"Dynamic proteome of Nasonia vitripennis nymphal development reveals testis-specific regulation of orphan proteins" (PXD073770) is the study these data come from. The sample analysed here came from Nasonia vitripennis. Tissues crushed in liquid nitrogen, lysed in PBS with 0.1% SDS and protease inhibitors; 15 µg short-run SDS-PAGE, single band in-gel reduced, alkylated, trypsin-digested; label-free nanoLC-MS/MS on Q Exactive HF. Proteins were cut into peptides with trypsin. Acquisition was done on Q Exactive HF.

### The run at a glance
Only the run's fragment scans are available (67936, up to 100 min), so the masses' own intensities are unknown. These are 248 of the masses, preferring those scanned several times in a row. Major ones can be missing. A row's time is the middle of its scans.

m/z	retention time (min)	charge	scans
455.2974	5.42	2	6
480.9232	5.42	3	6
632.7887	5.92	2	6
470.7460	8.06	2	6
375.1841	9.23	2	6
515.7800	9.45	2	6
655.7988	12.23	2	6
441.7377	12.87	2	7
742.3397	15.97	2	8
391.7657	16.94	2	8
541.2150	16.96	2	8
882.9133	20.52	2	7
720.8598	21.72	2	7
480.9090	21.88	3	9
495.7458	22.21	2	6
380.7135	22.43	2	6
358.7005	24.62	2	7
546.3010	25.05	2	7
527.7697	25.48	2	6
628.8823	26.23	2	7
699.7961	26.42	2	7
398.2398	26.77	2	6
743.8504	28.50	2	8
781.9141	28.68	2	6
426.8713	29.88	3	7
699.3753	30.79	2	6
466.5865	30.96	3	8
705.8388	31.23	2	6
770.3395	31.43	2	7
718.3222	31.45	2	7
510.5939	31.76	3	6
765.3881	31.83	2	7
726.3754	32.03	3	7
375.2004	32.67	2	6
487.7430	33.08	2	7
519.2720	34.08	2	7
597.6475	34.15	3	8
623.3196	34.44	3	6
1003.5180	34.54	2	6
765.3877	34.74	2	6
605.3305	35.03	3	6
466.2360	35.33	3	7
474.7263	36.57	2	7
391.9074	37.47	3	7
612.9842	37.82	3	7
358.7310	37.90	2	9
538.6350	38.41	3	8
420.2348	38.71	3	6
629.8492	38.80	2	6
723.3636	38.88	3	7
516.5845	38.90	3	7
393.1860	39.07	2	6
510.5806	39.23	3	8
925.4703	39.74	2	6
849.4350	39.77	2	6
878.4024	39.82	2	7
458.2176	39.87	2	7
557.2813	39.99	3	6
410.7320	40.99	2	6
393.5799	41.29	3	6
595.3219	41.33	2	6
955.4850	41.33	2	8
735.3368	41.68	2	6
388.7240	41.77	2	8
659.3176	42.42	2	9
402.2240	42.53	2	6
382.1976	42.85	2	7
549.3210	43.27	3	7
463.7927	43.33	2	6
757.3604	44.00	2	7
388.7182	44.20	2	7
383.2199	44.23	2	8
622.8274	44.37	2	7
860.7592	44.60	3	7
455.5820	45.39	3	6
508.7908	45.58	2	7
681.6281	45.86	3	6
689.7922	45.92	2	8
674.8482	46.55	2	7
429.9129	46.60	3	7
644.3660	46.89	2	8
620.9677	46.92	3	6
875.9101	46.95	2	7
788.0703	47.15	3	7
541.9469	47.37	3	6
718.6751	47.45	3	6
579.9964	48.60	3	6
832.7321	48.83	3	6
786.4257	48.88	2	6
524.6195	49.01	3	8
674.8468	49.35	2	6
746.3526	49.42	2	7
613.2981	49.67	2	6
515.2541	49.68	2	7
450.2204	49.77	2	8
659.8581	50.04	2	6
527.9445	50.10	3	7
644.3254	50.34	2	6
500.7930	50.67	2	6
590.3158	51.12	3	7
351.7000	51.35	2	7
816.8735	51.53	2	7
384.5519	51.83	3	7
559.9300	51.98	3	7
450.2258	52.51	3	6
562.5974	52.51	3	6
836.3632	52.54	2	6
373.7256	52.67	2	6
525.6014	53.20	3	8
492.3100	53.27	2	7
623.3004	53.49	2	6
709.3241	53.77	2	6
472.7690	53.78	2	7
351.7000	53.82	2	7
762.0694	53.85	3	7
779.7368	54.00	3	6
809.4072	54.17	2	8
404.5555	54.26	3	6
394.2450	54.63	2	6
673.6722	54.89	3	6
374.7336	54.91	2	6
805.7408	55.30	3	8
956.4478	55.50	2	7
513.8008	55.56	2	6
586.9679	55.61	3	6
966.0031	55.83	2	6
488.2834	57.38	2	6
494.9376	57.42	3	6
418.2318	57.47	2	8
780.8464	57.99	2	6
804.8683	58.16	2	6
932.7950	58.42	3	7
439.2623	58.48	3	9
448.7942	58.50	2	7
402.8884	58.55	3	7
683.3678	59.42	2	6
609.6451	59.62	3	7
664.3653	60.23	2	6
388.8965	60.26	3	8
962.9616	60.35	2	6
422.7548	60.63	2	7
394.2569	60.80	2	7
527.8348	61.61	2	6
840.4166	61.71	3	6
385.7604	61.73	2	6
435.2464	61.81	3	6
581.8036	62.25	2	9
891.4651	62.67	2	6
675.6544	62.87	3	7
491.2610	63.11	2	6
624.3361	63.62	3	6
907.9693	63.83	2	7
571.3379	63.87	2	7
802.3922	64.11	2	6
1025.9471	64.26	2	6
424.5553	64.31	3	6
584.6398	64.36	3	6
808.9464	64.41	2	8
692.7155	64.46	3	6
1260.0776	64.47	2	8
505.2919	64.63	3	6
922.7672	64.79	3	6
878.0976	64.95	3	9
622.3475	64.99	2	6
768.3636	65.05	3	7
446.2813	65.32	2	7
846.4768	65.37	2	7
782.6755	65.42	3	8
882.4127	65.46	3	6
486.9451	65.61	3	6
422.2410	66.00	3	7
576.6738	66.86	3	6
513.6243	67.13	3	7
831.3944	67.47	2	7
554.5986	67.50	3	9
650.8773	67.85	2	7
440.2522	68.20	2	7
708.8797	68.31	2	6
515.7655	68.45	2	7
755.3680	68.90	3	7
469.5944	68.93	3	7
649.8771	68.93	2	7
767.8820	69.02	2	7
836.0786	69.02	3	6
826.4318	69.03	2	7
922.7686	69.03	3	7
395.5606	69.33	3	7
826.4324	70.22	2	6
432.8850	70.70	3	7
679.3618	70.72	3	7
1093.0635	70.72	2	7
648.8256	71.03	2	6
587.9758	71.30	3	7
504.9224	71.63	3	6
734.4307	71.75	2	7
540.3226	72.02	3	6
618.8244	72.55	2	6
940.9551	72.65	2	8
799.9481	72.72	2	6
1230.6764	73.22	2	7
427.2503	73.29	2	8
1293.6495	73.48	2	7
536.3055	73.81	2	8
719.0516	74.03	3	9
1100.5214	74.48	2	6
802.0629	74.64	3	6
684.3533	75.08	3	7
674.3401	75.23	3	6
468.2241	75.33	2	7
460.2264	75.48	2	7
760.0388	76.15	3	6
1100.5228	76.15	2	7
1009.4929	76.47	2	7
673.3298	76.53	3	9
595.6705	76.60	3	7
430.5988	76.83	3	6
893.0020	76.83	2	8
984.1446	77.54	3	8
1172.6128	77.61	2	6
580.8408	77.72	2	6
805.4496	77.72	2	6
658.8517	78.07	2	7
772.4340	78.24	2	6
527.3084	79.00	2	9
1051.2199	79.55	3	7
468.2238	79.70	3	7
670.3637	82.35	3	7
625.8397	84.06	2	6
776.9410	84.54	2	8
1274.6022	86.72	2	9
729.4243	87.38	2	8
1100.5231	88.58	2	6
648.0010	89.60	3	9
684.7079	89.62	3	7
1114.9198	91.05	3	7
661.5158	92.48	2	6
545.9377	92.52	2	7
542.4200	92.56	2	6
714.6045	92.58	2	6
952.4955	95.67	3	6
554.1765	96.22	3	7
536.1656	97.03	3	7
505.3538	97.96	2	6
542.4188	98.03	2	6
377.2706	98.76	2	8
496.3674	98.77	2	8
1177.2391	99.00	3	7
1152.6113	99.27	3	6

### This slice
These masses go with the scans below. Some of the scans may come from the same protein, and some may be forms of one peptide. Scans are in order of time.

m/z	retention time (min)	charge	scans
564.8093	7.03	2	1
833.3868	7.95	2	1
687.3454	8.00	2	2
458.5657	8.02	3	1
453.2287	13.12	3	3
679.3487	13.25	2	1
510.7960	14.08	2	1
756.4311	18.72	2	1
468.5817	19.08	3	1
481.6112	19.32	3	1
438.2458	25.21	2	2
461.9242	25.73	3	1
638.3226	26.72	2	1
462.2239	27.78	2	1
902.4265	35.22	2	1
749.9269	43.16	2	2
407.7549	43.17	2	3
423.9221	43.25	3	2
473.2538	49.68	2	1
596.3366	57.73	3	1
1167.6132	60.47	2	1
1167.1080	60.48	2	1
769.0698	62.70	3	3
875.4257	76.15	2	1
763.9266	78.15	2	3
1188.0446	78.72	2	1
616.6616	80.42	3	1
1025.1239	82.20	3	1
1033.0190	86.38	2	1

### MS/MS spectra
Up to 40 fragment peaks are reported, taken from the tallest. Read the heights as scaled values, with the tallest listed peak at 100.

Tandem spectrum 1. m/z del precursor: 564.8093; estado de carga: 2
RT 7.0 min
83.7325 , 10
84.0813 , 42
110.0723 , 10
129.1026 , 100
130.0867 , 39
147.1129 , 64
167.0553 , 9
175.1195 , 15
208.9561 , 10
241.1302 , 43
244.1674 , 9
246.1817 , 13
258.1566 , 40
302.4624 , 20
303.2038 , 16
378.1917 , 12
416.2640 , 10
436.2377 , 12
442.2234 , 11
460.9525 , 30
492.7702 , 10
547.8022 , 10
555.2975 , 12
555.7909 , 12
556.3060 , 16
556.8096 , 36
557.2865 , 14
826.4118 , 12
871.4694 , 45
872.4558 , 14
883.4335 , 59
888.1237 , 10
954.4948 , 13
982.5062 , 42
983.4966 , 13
First choice: TRPGSQQAGVK (99%)
Protein: EGF-like domain-containing protein (A0A7M7G8J4)
Assignments:
- 84.08: immonium K-NH3
- 129.10: y1-H2O
- 130.09: y1-NH3
- 147.11: y1
- 241.13: b2-NH3
- 246.18: y2
- 258.16: b2
- 303.20: y3
- 378.19: b7++
- 436.24: y9++
- 442.22: b9++
- 826.41: b8
- 871.47: y9
- 883.43: b9
- 982.51: b10

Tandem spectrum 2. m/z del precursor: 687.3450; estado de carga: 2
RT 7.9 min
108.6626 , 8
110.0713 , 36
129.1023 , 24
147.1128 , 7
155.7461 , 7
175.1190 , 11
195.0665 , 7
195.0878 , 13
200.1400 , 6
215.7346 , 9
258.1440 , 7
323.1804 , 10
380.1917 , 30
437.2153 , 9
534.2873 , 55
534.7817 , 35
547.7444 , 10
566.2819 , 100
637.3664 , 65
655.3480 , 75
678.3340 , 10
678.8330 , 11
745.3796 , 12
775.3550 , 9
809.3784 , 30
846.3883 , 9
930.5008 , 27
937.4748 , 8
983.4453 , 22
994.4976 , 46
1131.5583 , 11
First choice: IEHGKGEM[Oxidation]TVTR (90%)
Protein: Electron transfer flavoprotein subunit beta (100114751, A0A7M7G9M9)
Assignments:
- 110.07: immonium H
- 175.12: y1
- 195.09: HG internal
- 323.18: HGK internal
- 380.19: b3
- 437.22: b4
- 566.28: y10++
- 655.35: prec-CH4SO++
- 678.33: prec-H2O++
- 678.83: prec-NH3++
- 745.38: y7-CH4SO
- 809.38: y7
- 930.50: y9-CH4SO
- 937.47: y8
- 994.50: y9
- 1131.56: y10

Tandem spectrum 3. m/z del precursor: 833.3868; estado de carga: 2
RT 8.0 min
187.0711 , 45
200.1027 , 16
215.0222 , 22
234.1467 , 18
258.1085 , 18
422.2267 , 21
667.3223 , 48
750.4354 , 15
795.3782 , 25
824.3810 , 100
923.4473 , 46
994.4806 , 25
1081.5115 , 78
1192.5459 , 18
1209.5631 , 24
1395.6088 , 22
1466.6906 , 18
First choice: QAAGEQSAQQSSASTSK (99%)
Protein: Signal recognition particle 19 kDa protein (100123695, A0A7M7G9C2)
Assignments:
- 187.07: GE internal
- 200.10: b2
- 234.15: y2
- 258.11: EQ internal
- 422.23: y4
- 667.32: y7
- 795.38: y8
- 824.38: prec-H2O++
- 923.45: y9
- 994.48: y10
- 1081.51: y11
- 1192.55: y12-NH3
- 1209.56: y12
- 1395.61: y14
- 1466.69: y15

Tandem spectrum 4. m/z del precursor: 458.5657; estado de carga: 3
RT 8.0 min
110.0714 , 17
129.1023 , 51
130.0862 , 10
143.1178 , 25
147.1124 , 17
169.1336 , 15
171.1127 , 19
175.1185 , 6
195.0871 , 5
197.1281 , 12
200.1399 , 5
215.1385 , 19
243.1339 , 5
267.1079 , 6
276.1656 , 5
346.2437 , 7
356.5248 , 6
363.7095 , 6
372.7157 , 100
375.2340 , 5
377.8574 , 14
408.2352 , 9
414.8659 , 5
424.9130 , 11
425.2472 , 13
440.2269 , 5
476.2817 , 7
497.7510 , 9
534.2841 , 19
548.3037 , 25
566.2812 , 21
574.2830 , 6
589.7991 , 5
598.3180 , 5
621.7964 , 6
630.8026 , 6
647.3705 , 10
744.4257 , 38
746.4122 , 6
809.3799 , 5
The same neutral mass as scan 2, in a different charge state and at about the same time. Shared peaks include scan 2's y1, y7 and y10++.
First choice: IEHGKGEM[Oxidation]TVTR (99%)
Protein: Electron transfer flavoprotein subunit beta (100114751, A0A7M7G9M9)
Assignments:
- 110.07: immonium H
- 175.12: y1
- 215.14: a2
- 243.13: b2
- 276.17: y2
- 375.23: y3
- 377.86: y10+++
- 476.28: y4
- 497.75: y9++
- 534.28: y10-CH4SO++
- 566.28: y10++
- 621.80: y11-H2O++
- 630.80: y11++
- 809.38: y7
Probably co-isolated: VAPVSDAKK/2 at m/z 457.77, with y1 147.11, b2 171.11, y3 346.24, y5 548.30, y6 647.37, y7 744.43

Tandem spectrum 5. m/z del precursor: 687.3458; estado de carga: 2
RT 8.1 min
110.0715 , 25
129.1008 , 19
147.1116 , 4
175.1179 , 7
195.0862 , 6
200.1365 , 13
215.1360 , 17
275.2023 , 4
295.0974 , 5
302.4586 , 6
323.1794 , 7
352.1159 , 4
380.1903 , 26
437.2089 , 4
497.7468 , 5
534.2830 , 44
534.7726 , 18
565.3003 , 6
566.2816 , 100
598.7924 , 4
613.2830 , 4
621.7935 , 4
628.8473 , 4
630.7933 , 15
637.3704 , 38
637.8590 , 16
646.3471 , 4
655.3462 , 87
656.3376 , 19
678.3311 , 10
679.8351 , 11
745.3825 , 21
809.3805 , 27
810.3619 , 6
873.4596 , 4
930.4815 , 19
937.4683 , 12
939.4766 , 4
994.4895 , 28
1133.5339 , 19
Same precursor as scan 2 and at about the same time. Recurring here: that scan's b3, b4, y1, y7, y8, y9 and y10++.
First choice: IEHGKGEM[Oxidation]TVTR (99%)
Protein: Electron transfer flavoprotein subunit beta (100114751, A0A7M7G9M9)
Assignments:
- 110.07: immonium H
- 175.12: y1
- 195.09: HG internal
- 215.14: a2
- 323.18: HGK internal
- 380.19: b3
- 437.21: b4
- 497.75: y9++
- 565.30: b5
- 566.28: y10++
- 621.79: y11-H2O++
- 630.79: y11++
- 678.33: prec-H2O++
- 809.38: y7
- 937.47: y8
- 994.49: y9

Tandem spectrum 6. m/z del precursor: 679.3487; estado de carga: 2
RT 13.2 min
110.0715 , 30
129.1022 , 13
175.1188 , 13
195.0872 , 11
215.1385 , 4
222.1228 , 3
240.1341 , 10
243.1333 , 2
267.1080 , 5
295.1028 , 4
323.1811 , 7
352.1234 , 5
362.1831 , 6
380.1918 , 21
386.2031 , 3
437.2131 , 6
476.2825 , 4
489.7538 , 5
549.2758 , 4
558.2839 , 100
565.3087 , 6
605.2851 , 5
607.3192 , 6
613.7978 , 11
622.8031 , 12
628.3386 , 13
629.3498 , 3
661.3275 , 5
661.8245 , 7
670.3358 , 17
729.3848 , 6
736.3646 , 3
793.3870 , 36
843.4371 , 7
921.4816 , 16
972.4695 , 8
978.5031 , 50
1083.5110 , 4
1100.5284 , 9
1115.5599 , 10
Compared with scan 4, this peptide measures about 15.99 Da lighter. Recurring here: that scan's b2, y1 and y4. Shifted by that mass, divided by the ion's charge: that scan's y7 to 793.39, y9++ to 489.75, y10++ to 558.28, y11++ to 622.80.
First choice: IEHGKGEMTVTR (99%)
Protein: Electron transfer flavoprotein subunit beta (100114751, A0A7M7G9M9)
Assignments:
- 110.07: immonium H
- 175.12: y1
- 195.09: HG internal
- 215.14: a2
- 243.13: b2
- 267.11: EH internal
- 323.18: HGK internal
- 362.18: b3-H2O
- 380.19: b3
- 437.21: b4
- 476.28: y4
- 489.75: y9++
- 549.28: y10-H2O++
- 558.28: y10++
- 565.31: b5
- 607.32: y5
- 613.80: y11-H2O++
- 622.80: y11++
- 670.34: prec-H2O++
- 736.36: y6
- 793.39: y7
- 921.48: y8
- 978.50: y9
- 1115.56: y10
Probably co-isolated: EKQENTPIQDR/2 at m/z 679.34, with b3 386.20, y5 628.34, y6 729.38, y8 972.47, y9 1100.53

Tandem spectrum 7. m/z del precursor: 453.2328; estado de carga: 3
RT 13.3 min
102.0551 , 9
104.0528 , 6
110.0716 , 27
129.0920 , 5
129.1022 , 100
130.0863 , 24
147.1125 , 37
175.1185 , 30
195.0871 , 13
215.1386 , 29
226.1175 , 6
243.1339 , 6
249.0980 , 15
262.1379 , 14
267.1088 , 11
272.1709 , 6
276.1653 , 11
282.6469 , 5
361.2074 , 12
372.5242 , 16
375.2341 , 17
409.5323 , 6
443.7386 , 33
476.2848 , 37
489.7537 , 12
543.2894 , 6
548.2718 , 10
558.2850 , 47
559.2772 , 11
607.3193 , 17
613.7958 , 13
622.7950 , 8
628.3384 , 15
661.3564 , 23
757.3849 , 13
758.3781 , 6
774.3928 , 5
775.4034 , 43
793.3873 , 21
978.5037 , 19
Same neutral mass as scan 6, in a different charge state and at about the same time. Shared peaks include that scan's y1, y4, y5, y7, y9, y9++, y10++ and y11++.
First choice: IEHGKGEMTVTR (99%)
Protein: Electron transfer flavoprotein subunit beta (100114751, A0A7M7G9M9)
Assignments:
- 102.06: immonium E
- 104.05: immonium M
- 110.07: immonium H
- 175.12: y1
- 195.09: HG internal
- 215.14: a2
- 243.13: b2
- 249.10: EH-H2O internal
- 267.11: EH internal
- 276.17: y2
- 372.52: y10+++
- 375.23: y3
- 476.28: y4
- 489.75: y9++
- 548.27: b5-NH3
- 558.29: y10++
- 607.32: y5
- 613.80: y11-H2O++
- 622.80: y11++
- 793.39: y7
- 978.50: y9

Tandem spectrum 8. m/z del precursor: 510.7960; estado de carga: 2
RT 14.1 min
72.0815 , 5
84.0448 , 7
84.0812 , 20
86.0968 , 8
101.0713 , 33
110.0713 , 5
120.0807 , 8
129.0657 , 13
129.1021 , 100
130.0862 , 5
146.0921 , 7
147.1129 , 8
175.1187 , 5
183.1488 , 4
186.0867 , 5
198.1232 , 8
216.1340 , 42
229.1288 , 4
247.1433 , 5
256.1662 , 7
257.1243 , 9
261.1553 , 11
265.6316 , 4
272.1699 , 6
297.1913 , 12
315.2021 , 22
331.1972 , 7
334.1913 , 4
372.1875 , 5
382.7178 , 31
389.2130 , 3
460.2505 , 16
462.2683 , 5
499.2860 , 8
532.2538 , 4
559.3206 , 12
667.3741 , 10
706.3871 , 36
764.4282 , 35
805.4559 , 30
First choice: SKVFVAQNK (99%)
Protein: Fumarylacetoacetase (100117860, A0A7M6UW53)
Assignments:
- 72.08: immonium V
- 84.04: immonium Q-NH3
- 84.08: immonium K-NH3
- 101.07: immonium Q
- 120.08: immonium F
- 129.10: y1-H2O
- 130.09: y1-NH3
- 147.11: y1
- 198.12: b2-H2O
- 216.13: b2
- 247.14: VF internal
- 261.16: y2
- 272.17: b5-H2O++
- 297.19: b3-H2O
- 315.20: b3
- 372.19: y3-NH3
- 389.21: y3
- 460.25: y4
- 462.27: b4
- 559.32: y5
- 706.39: y6
- 805.46: y7
Probably co-isolated: AGQPPAPAPSK/2 at m/z 510.78, with b2 129.07, b3 257.12, y3 331.20, y5 499.29, y7 667.37, y8 764.43

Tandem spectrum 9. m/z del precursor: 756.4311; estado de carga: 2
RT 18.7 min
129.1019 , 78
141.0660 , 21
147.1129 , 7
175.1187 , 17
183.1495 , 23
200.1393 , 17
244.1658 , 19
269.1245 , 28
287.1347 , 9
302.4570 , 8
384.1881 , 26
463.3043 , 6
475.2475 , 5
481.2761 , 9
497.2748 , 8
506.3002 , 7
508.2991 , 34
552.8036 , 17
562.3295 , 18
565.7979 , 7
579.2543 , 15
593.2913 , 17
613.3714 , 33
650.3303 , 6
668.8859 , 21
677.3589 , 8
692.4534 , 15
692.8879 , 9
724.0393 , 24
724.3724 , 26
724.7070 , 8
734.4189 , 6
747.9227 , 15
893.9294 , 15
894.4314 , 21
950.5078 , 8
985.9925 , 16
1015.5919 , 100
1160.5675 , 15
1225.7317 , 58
First choice: GTQPIPLKDGTTRK (90%)
Protein: Fumarylacetoacetase (100117860, A0A7M6UW53)
Assignments:
- 129.10: y1-H2O
- 141.07: b2-H2O
- 147.11: y1
- 269.12: b3-H2O
- 287.13: b3
- 384.19: b4
- 497.27: b5
- 508.30: y9++
- 562.33: y5
- 613.37: y11++
- 668.89: y12-NH3++
- 677.36: y6
- 747.92: prec-NH3++
- 1015.59: y9
- 1225.73: y11

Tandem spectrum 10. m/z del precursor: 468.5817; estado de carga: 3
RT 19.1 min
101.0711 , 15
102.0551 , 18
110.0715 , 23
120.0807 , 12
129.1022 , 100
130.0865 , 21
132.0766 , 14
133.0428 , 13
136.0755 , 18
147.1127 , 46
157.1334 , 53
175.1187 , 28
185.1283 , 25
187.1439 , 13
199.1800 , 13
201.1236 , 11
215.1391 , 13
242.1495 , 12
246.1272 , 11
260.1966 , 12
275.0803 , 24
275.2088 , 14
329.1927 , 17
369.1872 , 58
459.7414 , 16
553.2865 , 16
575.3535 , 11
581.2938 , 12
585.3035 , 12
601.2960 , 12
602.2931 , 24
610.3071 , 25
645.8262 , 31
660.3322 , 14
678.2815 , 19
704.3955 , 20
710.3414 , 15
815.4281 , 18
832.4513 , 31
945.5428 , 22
First choice: LANC[Carbamidomethyl]IQENSVKK (99%)
Protein: Transgelin (100123559, A0A7M7G979)
Assignments:
- 101.07: immonium Q
- 102.06: immonium E
- 129.10: y1-H2O
- 130.09: y1-NH3
- 133.04: immonium C(cam)
- 147.11: y1
- 157.13: a2
- 185.13: b2
- 275.21: y2
- 553.29: y9++
- 575.35: y5
- 610.31: y10++
- 645.83: y11++
- 704.40: y6
- 815.43: y7-NH3
- 832.45: y7
- 945.54: y8

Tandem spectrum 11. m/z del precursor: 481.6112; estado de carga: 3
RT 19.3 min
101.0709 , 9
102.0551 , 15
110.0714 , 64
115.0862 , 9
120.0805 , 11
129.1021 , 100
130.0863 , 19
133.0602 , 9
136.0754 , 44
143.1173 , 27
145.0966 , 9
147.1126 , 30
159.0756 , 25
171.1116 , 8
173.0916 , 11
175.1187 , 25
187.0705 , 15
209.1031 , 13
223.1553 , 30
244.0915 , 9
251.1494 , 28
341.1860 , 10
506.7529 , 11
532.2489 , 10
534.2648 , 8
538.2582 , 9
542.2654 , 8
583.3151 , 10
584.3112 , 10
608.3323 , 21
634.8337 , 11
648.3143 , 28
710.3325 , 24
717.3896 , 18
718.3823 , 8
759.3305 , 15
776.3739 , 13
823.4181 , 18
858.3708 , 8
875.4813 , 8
First choice: VKPDKSGVITDGVK (60%); alternatively something else (40%)
Protein: Electron transfer flavoprotein subunit beta (100114751, A0A7M7G9M9), if the peptide is right
Assignments:
- 129.10: y1-H2O
- 130.09: y1-NH3
- 147.11: y1
- 608.33: y12++
- 875.48: y9

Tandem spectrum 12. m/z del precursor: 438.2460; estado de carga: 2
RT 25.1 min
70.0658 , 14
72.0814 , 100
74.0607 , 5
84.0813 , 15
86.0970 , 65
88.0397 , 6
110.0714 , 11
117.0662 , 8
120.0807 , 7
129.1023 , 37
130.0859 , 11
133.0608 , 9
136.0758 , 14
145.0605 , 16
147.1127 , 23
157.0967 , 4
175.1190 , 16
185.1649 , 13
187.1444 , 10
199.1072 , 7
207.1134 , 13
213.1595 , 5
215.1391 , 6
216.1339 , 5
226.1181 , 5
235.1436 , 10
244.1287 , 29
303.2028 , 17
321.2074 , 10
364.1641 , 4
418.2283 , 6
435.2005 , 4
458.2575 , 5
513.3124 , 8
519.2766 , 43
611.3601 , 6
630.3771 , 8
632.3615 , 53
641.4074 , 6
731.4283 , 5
First choice: SGVITDGVK (99%)
Protein: Electron transfer flavoprotein subunit beta (100114751, A0A7M7G9M9)
Assignments:
- 72.08: immonium V
- 74.06: immonium T
- 84.08: immonium K-NH3
- 86.10: immonium L/I
- 88.04: immonium D
- 117.07: a2
- 129.10: y1-H2O
- 130.09: y1-NH3
- 145.06: b2
- 147.11: y1
- 157.10: GV internal
- 185.16: VI-CO internal
- 187.14: IT-CO internal
- 213.16: VI internal
- 215.14: IT internal
- 216.13: a3
- 226.12: b3-H2O
- 244.13: b3
- 303.20: y3
- 418.23: y4
- 458.26: b5
- 519.28: y5
- 632.36: y6
- 731.43: y7

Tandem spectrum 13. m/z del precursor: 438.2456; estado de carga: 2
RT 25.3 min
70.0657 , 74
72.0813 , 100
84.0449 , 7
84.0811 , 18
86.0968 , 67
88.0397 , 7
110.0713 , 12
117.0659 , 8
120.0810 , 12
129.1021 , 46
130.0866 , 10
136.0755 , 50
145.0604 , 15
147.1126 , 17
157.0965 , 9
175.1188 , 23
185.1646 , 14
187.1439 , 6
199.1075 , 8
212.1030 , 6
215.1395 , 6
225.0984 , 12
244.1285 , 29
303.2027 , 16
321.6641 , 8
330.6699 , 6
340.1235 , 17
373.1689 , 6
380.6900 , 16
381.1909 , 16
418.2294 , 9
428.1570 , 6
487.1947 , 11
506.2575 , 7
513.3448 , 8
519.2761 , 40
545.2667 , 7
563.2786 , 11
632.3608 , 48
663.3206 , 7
The same precursor as scan 12 and at about the same time. The peaks in common include scan 12's b2, b3, y1, y3, y4, y5 and y6.
First choice: SGVITDGVK (99%)
Protein: Electron transfer flavoprotein subunit beta (100114751, A0A7M7G9M9)
Assignments:
- 72.08: immonium V
- 84.08: immonium K-NH3
- 86.10: immonium L/I
- 88.04: immonium D
- 117.07: a2
- 129.10: y1-H2O
- 130.09: y1-NH3
- 145.06: b2
- 147.11: y1
- 157.10: GV internal
- 187.14: IT-CO internal
- 215.14: IT internal
- 244.13: b3
- 303.20: y3
- 373.17: TDGV internal
- 418.23: y4
- 519.28: y5
- 632.36: y6
Probably co-isolated: SHDFYPGTTER/3 at m/z 437.20, with y1 175.12, b2 225.10, b3 340.12, b4 487.19, y4 506.26, y5 563.28

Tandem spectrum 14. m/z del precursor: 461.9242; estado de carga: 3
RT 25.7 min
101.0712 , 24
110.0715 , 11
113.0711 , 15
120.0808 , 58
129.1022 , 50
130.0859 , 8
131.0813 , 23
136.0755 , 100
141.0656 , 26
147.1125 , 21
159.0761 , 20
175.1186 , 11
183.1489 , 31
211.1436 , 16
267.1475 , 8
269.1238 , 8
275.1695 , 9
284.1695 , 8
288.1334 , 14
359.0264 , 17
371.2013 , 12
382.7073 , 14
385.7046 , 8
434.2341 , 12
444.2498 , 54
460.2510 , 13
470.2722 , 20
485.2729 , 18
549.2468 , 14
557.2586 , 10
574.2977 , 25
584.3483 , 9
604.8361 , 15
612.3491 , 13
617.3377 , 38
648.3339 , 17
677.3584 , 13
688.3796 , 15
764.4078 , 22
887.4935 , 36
Against scan 9, this peptide measures about 128.10 Da lighter. Moved by the same mass, divided by the ion's charge: that scan's y5 to 434.23 (y4 here), y9 to 887.49 (y8 here), y9++ to 444.25 (y8++ here).
First choice: GTQPIPLKDGTTR (90%)
Protein: Fumarylacetoacetase (100117860, A0A7M6UW53)
Assignments:
- 101.07: immonium Q
- 131.08: a2
- 141.07: b2-H2O
- 159.08: b2
- 175.12: y1
- 269.12: b3-H2O
- 434.23: y4
- 444.25: y8++
- 604.84: y11-NH3++
- 677.36: y6
- 887.49: y8
Probably co-isolated: GTFFVSHK/2 at m/z 461.74, with y1 147.11, y2 284.17, y3 371.20, y4 470.27, y5 617.34, y6 764.41

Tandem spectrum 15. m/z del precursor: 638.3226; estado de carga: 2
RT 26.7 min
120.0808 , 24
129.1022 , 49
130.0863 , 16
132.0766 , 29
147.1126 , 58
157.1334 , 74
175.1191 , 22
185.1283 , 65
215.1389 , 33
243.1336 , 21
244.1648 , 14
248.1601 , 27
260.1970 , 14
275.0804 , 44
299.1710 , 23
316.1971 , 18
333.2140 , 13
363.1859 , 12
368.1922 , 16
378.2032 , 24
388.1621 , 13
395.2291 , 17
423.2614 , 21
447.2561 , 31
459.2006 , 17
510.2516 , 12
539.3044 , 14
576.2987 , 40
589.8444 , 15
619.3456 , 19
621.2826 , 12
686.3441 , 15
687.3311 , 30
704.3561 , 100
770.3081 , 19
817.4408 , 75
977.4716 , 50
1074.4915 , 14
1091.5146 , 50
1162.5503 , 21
Relative to scan 10, this peptide measures about 128.09 Da lighter. Recurring here: that scan's b2 and y1. Moved by the same mass: that scan's y5 to 447.26 (y4 here), y6 to 576.30 (y5 here), y7 to 704.36 (y6 here), y8 to 817.44 (y7 here).
First choice: LANC[Carbamidomethyl]IQENSVK (99%)
Protein: Transgelin (100123559, A0A7M7G979)
Assignments:
- 129.10: y1-H2O
- 130.09: y1-NH3
- 147.11: y1
- 157.13: a2
- 185.13: b2
- 275.08: NC[Carbamidomethyl] internal
- 299.17: b3
- 333.21: y3
- 388.16: NC[Carbamidomethyl]I internal
- 447.26: y4
- 459.20: b4
- 576.30: y5
- 686.34: y6-H2O
- 687.33: y6-NH3
- 704.36: y6
- 817.44: y7
- 977.47: y8
- 1074.49: y9-NH3
- 1091.51: y9
- 1162.55: y10

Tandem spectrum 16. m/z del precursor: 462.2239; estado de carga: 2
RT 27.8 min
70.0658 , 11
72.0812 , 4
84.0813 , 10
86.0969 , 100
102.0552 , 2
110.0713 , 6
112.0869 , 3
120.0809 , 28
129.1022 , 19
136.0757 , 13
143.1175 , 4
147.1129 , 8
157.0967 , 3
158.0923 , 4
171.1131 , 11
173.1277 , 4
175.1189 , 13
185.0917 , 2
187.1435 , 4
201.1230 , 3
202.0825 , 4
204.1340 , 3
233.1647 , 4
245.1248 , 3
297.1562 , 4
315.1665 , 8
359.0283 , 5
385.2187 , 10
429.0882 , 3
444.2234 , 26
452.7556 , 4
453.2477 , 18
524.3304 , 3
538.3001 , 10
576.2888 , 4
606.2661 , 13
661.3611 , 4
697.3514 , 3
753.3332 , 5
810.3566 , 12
First choice: IGFGNC[Carbamidomethyl]AGK (99%)
Protein: Fumarylacetoacetase (100117860, A0A7M6UW53)
Assignments:
- 84.08: immonium K-NH3
- 86.10: immonium L/I
- 120.08: immonium F
- 129.10: y1-H2O
- 143.12: a2
- 147.11: y1
- 171.11: b2
- 204.13: y2
- 606.27: y6
- 753.33: y7
- 810.36: y8

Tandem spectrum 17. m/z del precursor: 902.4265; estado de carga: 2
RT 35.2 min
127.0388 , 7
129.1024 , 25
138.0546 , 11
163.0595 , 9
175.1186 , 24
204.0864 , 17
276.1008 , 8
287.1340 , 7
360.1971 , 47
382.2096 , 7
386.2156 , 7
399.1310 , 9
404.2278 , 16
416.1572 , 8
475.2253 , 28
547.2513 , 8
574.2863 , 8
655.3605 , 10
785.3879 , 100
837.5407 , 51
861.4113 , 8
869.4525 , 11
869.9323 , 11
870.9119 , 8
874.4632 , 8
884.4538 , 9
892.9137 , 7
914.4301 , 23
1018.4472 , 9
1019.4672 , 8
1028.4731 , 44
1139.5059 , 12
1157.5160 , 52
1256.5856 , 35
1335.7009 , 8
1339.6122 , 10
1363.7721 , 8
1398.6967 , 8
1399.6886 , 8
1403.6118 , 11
First choice: no peptide assigned
A peptide near this m/z would explain some peaks: LSAGAM[Oxidation]VENEPNVDGQR/2 at m/z 901.92, with y1 175.12, y3 360.20, y4 475.23, b6 547.25, y7 785.39, y8 914.43, b10 1018.45, y9 1028.47, y10 1157.52, y11 1256.59

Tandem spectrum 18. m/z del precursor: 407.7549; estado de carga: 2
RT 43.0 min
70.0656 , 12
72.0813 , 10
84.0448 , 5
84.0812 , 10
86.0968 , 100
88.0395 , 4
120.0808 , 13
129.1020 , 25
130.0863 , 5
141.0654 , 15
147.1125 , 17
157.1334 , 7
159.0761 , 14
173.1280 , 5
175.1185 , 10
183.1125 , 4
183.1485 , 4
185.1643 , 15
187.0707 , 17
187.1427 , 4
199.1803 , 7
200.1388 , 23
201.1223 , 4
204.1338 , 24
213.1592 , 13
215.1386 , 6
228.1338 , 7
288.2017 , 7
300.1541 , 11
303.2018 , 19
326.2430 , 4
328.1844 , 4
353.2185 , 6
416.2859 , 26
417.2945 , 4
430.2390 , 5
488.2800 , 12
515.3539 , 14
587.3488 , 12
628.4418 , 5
First choice: ADLVIVGK (99%)
Protein: Electron transfer flavoprotein subunit beta (100114751, A0A7M7G9M9)
Assignments:
- 72.08: immonium V
- 84.08: immonium K-NH3
- 86.10: immonium L/I
- 88.04: immonium D
- 129.10: y1-H2O
- 130.09: y1-NH3
- 147.11: y1
- 159.08: a2
- 185.16: LV-CO internal
- 187.07: b2
- 204.13: y2
- 213.16: LV internal
- 300.15: b3
- 303.20: y3
- 326.24: LVI internal
- 328.18: DLV internal
- 416.29: y4
- 515.35: y5
- 628.44: y6

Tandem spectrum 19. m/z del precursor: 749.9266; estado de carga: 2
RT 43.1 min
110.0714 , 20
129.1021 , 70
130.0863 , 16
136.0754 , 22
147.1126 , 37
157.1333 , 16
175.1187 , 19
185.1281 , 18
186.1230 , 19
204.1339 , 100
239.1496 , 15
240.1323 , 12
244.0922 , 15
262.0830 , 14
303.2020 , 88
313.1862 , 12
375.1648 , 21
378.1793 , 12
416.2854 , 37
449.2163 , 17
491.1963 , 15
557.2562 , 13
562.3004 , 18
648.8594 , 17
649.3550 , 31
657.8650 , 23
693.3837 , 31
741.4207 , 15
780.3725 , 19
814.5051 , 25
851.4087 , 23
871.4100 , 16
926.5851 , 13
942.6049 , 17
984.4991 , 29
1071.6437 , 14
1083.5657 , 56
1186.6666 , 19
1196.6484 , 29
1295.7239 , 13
Compared with scan 18, this peptide measures about 684.34 Da heavier. Recurring here: that scan's y1, y2, y3 and y4. Moved by the same mass: scan 18's b2 to 871.41 (b8 here), b3 to 984.50 (b9 here).
First choice: LAQDEKADLVIVGK (99%)
Protein: Electron transfer flavoprotein subunit beta (100114751, A0A7M7G9M9)
Assignments:
- 129.10: y1-H2O
- 130.09: y1-NH3
- 147.11: y1
- 157.13: a2
- 185.13: b2
- 186.12: y2-H2O
- 204.13: y2
- 244.09: QD internal
- 303.20: y3
- 313.19: b3
- 416.29: y4
- 557.26: b5
- 648.86: y12-H2O++
- 649.36: y12-NH3++
- 657.87: y12++
- 693.38: y13++
- 814.51: y8
- 871.41: b8
- 942.60: y9
- 984.50: b9
- 1071.64: y10
- 1083.57: b10
- 1186.67: y11
- 1196.65: b11
- 1295.72: b12

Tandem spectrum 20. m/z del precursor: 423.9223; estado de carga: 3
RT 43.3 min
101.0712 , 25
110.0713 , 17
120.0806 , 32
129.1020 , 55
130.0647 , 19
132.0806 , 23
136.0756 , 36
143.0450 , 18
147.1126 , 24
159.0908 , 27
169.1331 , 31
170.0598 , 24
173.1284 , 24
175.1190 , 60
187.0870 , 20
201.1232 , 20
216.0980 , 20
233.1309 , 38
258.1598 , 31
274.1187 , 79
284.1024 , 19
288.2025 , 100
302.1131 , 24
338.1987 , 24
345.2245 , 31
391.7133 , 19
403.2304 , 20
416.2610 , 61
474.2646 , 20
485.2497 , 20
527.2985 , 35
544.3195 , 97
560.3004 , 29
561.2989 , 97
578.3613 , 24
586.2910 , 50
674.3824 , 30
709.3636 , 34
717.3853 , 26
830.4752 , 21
First choice: VKTPAVLSADLR (99%)
Protein: Electron transfer flavoprotein subunit beta (100114751, A0A7M7G9M9)
Assignments:
- 175.12: y1
- 288.20: y2
- 403.23: y3
- 474.26: y4
- 561.30: y5
- 578.36: b6-H2O
- 674.38: y6

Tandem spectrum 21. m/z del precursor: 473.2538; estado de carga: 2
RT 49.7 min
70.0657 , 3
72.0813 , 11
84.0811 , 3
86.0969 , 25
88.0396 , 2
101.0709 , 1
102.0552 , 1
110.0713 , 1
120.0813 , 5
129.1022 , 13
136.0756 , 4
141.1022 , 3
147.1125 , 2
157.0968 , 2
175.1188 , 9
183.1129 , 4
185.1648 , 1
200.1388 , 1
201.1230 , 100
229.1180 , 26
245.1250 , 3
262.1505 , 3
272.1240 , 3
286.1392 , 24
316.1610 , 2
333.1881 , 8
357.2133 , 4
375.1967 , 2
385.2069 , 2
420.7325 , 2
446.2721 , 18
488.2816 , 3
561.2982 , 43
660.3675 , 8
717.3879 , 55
First choice: DLGVDIASR (99%)
Protein: Electron transfer flavoprotein subunit beta (100114751, A0A7M7G9M9)
Assignments:
- 72.08: immonium V
- 86.10: immonium L/I
- 88.04: a1
- 129.10: GV-CO internal
- 157.10: GV internal
- 175.12: y1
- 201.12: a2
- 229.12: b2
- 245.13: y2-NH3
- 262.15: y2
- 272.12: GVD internal
- 286.14: b3
- 316.16: y3-NH3
- 333.19: y3
- 357.21: a4
- 385.21: b4
- 446.27: y4
- 561.30: y5
- 660.37: y6
- 717.39: y7

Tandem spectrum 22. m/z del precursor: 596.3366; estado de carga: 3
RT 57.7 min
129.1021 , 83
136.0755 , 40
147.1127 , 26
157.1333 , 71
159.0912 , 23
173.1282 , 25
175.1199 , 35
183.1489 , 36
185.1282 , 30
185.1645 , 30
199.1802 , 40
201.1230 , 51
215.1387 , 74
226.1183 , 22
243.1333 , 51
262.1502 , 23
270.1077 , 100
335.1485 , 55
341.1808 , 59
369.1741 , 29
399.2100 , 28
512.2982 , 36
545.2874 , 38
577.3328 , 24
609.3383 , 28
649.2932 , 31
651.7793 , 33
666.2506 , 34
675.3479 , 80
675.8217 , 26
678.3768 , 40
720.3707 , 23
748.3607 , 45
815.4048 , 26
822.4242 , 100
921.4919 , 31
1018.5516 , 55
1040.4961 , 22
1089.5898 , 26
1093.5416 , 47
First choice: LEVDLKAPSGVTTTISR (99%)
Protein: Fumarylacetoacetase (100117860, A0A7M6UW53)
Assignments:
- 175.12: y1
- 215.14: a2
- 243.13: b2
- 262.15: y2
- 341.18: PSGV internal
- 577.33: y5
- 609.34: y12++
- 678.38: y6
- 921.49: y9
- 1018.55: y10
- 1089.59: y11

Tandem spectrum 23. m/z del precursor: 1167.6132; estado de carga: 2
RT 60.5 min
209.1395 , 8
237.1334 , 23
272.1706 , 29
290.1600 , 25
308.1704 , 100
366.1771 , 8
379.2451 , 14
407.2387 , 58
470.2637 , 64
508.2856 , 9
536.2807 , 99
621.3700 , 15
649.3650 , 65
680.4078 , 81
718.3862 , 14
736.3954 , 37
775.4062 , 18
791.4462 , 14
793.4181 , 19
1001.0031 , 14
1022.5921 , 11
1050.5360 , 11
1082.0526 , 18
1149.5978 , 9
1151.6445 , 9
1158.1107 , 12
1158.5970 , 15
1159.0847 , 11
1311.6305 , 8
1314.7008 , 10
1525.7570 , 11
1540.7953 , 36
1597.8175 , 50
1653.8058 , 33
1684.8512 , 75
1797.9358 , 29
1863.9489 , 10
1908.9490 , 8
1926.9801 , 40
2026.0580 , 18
First choice: GIHVEISGPEYETLQPIHVSK via the M+1 peak (99%)
Protein: Electron transfer flavoprotein subunit beta (100114751, A0A7M7G9M9)
Assignments:
- 209.14: HV-CO internal
- 237.13: HV internal
- 290.16: b3-H2O
- 308.17: b3
- 366.18: HVE internal
- 379.25: a4
- 407.24: b4
- 508.29: a5
- 536.28: b5
- 621.37: a6
- 649.37: b6
- 680.41: y6
- 718.39: b7-H2O
- 736.40: b7
- 775.41: b8-H2O
- 791.45: y7-NH3
- 793.42: b8
- 1001.00: b18++
- 1022.59: y9
- 1050.54: b19++
- 1082.05: y19++
- 1151.64: y10
- 1158.11: prec-H2O++
- 1158.60: prec-NH3++
- 1311.63: b12
- 1314.70: y11
- 1525.76: b14
- 1540.80: y13
- 1597.82: y14
- 1653.81: b15
- 1684.85: y15
- 1797.94: y16
- 1863.95: b17
- 1908.95: y17-H2O
- 1926.98: y17
- 2026.06: y18

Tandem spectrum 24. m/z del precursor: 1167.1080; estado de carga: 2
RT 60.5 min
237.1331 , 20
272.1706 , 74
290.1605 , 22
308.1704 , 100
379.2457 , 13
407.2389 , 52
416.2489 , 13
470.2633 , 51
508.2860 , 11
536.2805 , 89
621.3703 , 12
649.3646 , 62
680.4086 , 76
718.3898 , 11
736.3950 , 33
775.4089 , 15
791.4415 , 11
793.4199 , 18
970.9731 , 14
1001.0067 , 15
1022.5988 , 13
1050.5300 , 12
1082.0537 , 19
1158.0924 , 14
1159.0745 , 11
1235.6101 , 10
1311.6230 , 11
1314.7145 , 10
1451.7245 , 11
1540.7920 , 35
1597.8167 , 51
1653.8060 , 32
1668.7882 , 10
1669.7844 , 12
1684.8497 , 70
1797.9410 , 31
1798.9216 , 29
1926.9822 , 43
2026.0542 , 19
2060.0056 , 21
First choice: GIHVEISGPEYETLQPIHVSK (99%)
Protein: Electron transfer flavoprotein subunit beta (100114751, A0A7M7G9M9)
Assignments:
- 237.13: HV internal
- 290.16: b3-H2O
- 308.17: b3
- 379.25: a4
- 407.24: b4
- 470.26: y4
- 508.29: a5
- 536.28: b5
- 621.37: a6
- 649.36: b6
- 680.41: y6
- 718.39: b7-H2O
- 736.40: b7
- 775.41: b8-H2O
- 791.44: y7-NH3
- 793.42: b8
- 1001.01: b18++
- 1022.60: y9
- 1050.53: b19++
- 1082.05: y19++
- 1158.09: prec-H2O++
- 1311.62: b12
- 1314.71: y11
- 1540.79: y13
- 1597.82: y14
- 1653.81: b15
- 1684.85: y15
- 1797.94: y16
- 1926.98: y17
- 2026.05: y18

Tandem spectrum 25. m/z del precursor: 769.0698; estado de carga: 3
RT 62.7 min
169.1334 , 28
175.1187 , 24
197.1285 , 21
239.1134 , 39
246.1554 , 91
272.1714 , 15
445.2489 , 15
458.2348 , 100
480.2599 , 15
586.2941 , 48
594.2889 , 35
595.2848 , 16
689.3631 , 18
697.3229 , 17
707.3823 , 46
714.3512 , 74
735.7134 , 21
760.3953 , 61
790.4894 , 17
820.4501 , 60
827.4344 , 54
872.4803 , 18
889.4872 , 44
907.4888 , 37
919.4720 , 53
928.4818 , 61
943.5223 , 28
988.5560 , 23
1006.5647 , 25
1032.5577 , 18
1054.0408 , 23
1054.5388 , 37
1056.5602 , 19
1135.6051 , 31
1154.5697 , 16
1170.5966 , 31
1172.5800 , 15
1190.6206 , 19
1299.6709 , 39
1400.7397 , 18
First choice: HTLQNLLSVENQTLQQPDAR (99%)
Protein: Fumarylacetoacetase (100117860, A0A7M6UW53)
Assignments:
- 175.12: y1
- 239.11: b2
- 246.16: y2
- 445.25: b8-H2O++
- 458.23: y4
- 480.26: b4
- 586.29: y5
- 689.36: b12++
- 697.32: y6-NH3
- 707.38: b6
- 714.35: y6
- 827.43: y7
- 889.49: b8-H2O
- 928.48: y8
- 988.56: b9-H2O
- 1006.56: b9
- 1135.61: b10

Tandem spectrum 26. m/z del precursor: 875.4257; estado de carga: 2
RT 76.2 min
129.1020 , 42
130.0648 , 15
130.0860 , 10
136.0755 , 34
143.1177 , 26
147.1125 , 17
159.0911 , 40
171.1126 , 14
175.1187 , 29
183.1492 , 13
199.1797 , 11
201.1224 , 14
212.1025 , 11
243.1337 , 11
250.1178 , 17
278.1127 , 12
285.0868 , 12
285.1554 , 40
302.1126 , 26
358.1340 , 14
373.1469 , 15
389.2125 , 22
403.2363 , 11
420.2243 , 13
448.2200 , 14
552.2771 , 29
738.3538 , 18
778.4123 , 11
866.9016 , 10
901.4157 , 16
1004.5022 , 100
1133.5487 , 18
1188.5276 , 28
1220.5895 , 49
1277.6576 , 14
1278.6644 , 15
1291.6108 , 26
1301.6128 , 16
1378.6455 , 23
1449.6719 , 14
First choice: GINYIDTAYWYGQGK via the M+1 peak (99%)
Protein: NADP-dependent oxidoreductase domain-containing protein (100114845, A0A7M7J559)
Assignments:
- 129.10: y1-H2O
- 130.09: y1-NH3
- 136.08: immonium Y
- 143.12: a2
- 147.11: y1
- 159.09: immonium W
- 171.11: b2
- 285.16: b3
- 389.21: y4
- 420.22: a4
- 448.22: b4
- 552.28: y5
- 738.35: y6
- 901.42: y7
- 1188.53: y10
- 1301.61: y11

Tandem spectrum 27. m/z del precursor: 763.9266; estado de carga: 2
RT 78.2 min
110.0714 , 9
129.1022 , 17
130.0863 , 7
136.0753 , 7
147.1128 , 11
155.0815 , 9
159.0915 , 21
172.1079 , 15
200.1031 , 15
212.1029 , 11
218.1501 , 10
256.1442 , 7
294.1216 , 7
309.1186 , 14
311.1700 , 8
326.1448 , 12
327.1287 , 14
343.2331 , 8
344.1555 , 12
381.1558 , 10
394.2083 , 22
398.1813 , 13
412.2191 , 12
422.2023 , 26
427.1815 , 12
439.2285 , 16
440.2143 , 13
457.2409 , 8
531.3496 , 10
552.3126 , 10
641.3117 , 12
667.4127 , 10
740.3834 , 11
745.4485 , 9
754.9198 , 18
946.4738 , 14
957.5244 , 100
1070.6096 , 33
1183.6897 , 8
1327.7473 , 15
First choice: QAGSILPDVDTLVAK (99%)
Protein: Electron transfer flavoprotein subunit beta (100114751, A0A7M7G9M9)
Assignments:
- 129.10: y1-H2O
- 130.09: y1-NH3
- 147.11: y1
- 172.11: a2
- 200.10: b2
- 218.15: y2
- 326.14: b4-H2O
- 327.13: b4-NH3
- 344.16: b4
- 427.18: PDVD internal
- 439.23: b5-H2O
- 440.21: b5-NH3
- 457.24: b5
- 531.35: y5
- 552.31: b6-H2O
- 641.31: PDVDTL internal
- 745.45: y7
- 754.92: prec-H2O++
- 957.52: y9
- 1070.61: y10
- 1183.69: y11
- 1327.75: y13

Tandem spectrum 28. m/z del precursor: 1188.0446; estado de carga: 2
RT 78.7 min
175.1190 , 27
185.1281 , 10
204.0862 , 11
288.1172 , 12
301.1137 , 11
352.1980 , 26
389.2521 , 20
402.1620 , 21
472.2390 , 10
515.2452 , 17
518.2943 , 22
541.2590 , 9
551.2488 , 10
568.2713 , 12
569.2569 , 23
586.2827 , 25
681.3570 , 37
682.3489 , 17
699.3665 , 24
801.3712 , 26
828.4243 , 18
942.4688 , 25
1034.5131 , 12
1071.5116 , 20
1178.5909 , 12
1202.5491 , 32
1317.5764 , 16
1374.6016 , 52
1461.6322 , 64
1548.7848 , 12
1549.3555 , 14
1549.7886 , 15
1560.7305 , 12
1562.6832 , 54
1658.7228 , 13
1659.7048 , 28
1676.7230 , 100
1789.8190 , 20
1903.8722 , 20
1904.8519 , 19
First choice: AITGENINTSGDMENFYETLR (99%)
Protein: Transgelin (100123559, A0A7M7G979)
Assignments:
- 175.12: y1
- 185.13: b2
- 288.12: TGE internal
- 301.11: GEN internal
- 389.25: y3
- 402.16: TGEN internal
- 472.24: b5
- 518.29: y4
- 568.27: b6-H2O
- 569.26: b6-NH3
- 586.28: b6
- 681.36: y5
- 699.37: b7
- 828.42: y6
- 942.47: y7
- 1071.51: y8
- 1202.55: y9
- 1317.58: y10
- 1374.60: y11
- 1461.63: y12
- 1562.68: y13
- 1658.72: y14-H2O
- 1659.70: y14-NH3
- 1676.72: y14
- 1789.82: y15

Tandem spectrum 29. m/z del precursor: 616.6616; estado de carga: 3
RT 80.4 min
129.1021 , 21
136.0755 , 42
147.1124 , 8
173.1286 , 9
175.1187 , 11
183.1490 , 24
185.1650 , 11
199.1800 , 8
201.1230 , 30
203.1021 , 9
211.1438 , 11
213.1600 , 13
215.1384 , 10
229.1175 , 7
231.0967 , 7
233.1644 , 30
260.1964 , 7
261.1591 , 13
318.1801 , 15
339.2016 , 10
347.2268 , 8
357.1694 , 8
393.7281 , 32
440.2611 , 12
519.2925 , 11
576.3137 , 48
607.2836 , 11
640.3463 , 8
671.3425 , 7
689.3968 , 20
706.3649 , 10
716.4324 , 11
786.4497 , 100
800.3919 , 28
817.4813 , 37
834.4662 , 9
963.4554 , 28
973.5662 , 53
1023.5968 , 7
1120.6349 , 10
First choice: DIQKWEYVPLGPFGAK (99%)
Protein: Fumarylacetoacetase (100117860, A0A7M6UW53)
Assignments:
- 129.10: y1-H2O
- 136.08: immonium Y
- 147.11: y1
- 183.15: PL-CO internal
- 201.12: a2
- 211.14: PL internal
- 229.12: b2
- 393.73: y8++
- 519.29: y5
- 576.31: y6
- 607.28: KWEY internal
- 689.40: y7
- 786.45: y8
- 800.39: b6
- 963.46: b7
Probably co-isolated: IFGVTTLDIVR/2 at m/z 617.36, with y1 175.12, b2 261.16, b3 318.18, y6 716.43, y7 817.48, y9 973.57, y10 1120.63

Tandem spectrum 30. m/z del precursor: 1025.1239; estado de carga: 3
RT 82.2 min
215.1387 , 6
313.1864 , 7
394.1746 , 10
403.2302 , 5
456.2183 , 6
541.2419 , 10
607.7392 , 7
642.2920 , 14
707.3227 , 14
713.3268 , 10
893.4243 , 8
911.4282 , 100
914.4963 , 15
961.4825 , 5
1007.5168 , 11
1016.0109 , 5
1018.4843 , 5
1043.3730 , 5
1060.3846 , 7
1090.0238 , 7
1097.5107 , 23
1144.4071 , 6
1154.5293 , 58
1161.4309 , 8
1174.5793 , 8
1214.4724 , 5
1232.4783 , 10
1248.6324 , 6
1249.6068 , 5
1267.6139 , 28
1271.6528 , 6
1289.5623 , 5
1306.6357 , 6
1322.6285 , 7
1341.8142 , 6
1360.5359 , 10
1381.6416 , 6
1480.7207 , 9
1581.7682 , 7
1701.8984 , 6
First choice: QAIDDDC[Carbamidomethyl]NQTAQMTGGVLGWPTATFC[Carbamidomethyl]SK via the M+1 peak (99%)
Protein: Electron transfer flavoprotein subunit beta (100114751, A0A7M7G9M9)
Assignments:
- 313.19: b3
- 394.17: y3
- 456.22: y8++
- 541.24: y4
- 642.29: y5
- 713.33: y6
- 893.42: y8-H2O
- 911.43: y8
- 1043.37: b9-NH3
- 1060.38: b9
- 1097.51: y9
- 1144.41: b10-NH3
- 1154.53: y10
- 1161.43: b10
- 1214.47: b11-H2O
- 1232.48: b11
- 1249.61: y11-H2O
- 1267.61: y11
- 1360.54: b12
- 1480.72: y14
- 1581.77: y15

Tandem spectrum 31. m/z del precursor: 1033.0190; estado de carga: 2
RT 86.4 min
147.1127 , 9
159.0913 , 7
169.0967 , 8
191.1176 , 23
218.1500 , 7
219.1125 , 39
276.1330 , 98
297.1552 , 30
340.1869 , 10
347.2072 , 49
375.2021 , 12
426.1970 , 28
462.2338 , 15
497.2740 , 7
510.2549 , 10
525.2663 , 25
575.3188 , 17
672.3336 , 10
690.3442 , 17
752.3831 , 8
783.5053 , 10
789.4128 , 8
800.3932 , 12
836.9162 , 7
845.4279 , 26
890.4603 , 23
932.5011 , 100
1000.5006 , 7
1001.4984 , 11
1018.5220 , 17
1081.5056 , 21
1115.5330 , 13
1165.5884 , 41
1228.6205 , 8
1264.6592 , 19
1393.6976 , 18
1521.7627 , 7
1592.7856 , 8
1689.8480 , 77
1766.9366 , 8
First choice: AFGVPAQEVFQTVDLWEK via the M+1 peak (90%)
Protein: Transgelin (100123559, A0A7M7G979)
Assignments:
- 147.11: y1
- 159.09: immonium W
- 169.10: PA internal
- 191.12: a2
- 219.11: b2
- 276.13: b3
- 297.16: PAQ internal
- 347.21: a4
- 375.20: b4
- 426.20: PAQE internal
- 462.23: y3
- 525.27: PAQEV internal
- 575.32: y4
- 672.33: y5-H2O
- 690.34: y5
- 752.38: y12-H2O++
- 789.41: y6
- 800.39: b8
- 836.92: y14-NH3++
- 845.43: y14++
- 890.46: y7
- 1000.50: y8-H2O
- 1001.50: y8-NH3
- 1018.52: y8
- 1165.59: y9
- 1264.66: y10
- 1393.70: y11
- 1521.76: y12
- 1592.79: y13
- 1689.85: y14

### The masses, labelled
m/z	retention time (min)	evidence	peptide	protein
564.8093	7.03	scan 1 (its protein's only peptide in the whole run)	TRPGSQQAGVK	EGF-like domain-containing protein (A0A7M7G8J4) (rests on one peptide)
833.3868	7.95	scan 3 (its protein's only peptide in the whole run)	QAAGEQSAQQSSASTSK	Signal recognition particle 19 kDa protein (A0A7M7G9C2) (rests on one peptide)
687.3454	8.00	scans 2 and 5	IEHGKGEM[Oxidation]TVTR	Electron transfer flavoprotein subunit beta (A0A7M7G9M9)
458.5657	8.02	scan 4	IEHGKGEM[Oxidation]TVTR	Electron transfer flavoprotein subunit beta (A0A7M7G9M9)
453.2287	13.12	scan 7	IEHGKGEMTVTR	Electron transfer flavoprotein subunit beta (A0A7M7G9M9)
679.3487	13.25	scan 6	IEHGKGEMTVTR	Electron transfer flavoprotein subunit beta (A0A7M7G9M9)
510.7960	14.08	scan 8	SKVFVAQNK	Fumarylacetoacetase (A0A7M6UW53)
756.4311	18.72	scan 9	GTQPIPLKDGTTRK	Fumarylacetoacetase (A0A7M6UW53)
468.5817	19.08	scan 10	LANC[Carbamidomethyl]IQENSVKK	Transgelin (A0A7M7G979)
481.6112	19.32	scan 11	VKPDKSGVITDGVK (uncertain)	Electron transfer flavoprotein subunit beta (A0A7M7G9M9), if the peptide is right
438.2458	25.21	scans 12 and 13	SGVITDGVK	Electron transfer flavoprotein subunit beta (A0A7M7G9M9)
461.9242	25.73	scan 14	GTQPIPLKDGTTR	Fumarylacetoacetase (A0A7M6UW53)
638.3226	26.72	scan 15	LANC[Carbamidomethyl]IQENSVK	Transgelin (A0A7M7G979)
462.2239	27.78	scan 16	IGFGNC[Carbamidomethyl]AGK	Fumarylacetoacetase (A0A7M6UW53)
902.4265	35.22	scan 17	unlabelled	-
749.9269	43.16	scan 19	LAQDEKADLVIVGK	Electron transfer flavoprotein subunit beta (A0A7M7G9M9)
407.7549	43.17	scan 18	ADLVIVGK	Electron transfer flavoprotein subunit beta (A0A7M7G9M9)
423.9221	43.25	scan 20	VKTPAVLSADLR	Electron transfer flavoprotein subunit beta (A0A7M7G9M9)
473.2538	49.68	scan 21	DLGVDIASR	Electron transfer flavoprotein subunit beta (A0A7M7G9M9)
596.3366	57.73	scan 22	LEVDLKAPSGVTTTISR	Fumarylacetoacetase (A0A7M6UW53)
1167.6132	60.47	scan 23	GIHVEISGPEYETLQPIHVSK via the M+1 peak	Electron transfer flavoprotein subunit beta (A0A7M7G9M9)
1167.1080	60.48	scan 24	GIHVEISGPEYETLQPIHVSK	Electron transfer flavoprotein subunit beta (A0A7M7G9M9)
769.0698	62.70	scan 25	HTLQNLLSVENQTLQQPDAR	Fumarylacetoacetase (A0A7M6UW53)
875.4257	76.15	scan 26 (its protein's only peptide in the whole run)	GINYIDTAYWYGQGK via the M+1 peak	NADP-dependent oxidoreductase domain-containing protein (A0A7M7J559) (rests on one peptide)
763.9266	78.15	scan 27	QAGSILPDVDTLVAK	Electron transfer flavoprotein subunit beta (A0A7M7G9M9)
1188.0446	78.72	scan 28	AITGENINTSGDMENFYETLR	Transgelin (A0A7M7G979)
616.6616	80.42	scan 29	DIQKWEYVPLGPFGAK	Fumarylacetoacetase (A0A7M6UW53)
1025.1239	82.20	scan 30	QAIDDDC[Carbamidomethyl]NQTAQMTGGVLGWPTATFC[Carbamidomethyl]SK via the M+1 peak	Electron transfer flavoprotein subunit beta (A0A7M7G9M9)
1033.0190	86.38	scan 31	AFGVPAQEVFQTVDLWEK via the M+1 peak	Transgelin (A0A7M7G979)

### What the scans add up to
- Scans 2, 4, 5, 6, 7, 12, 13, 18, 19, 20, 21, 23, 24, 27 and 30: 9 peptides of Electron transfer flavoprotein subunit beta (100114751, A0A7M7G9M9). These scans cover residues 25-33, 84-104, 109-162, 173-184, 211-219 and 232-246 of its 253 residues. Scan 11 may belong here too.
- Scans 8, 9, 14, 16, 22, 25 and 29: 7 peptides of Fumarylacetoacetase (100117860, A0A7M6UW53). These scans cover residues 84-112, 238-253, 299-315, 368-381 and 402-410 of its 417 residues.
- Scans 10, 15, 28 and 31: 4 peptides of Transgelin (100123559, A0A7M7G979). These scans cover residues 37-57, 65-76 and 99-116 of its 188 residues.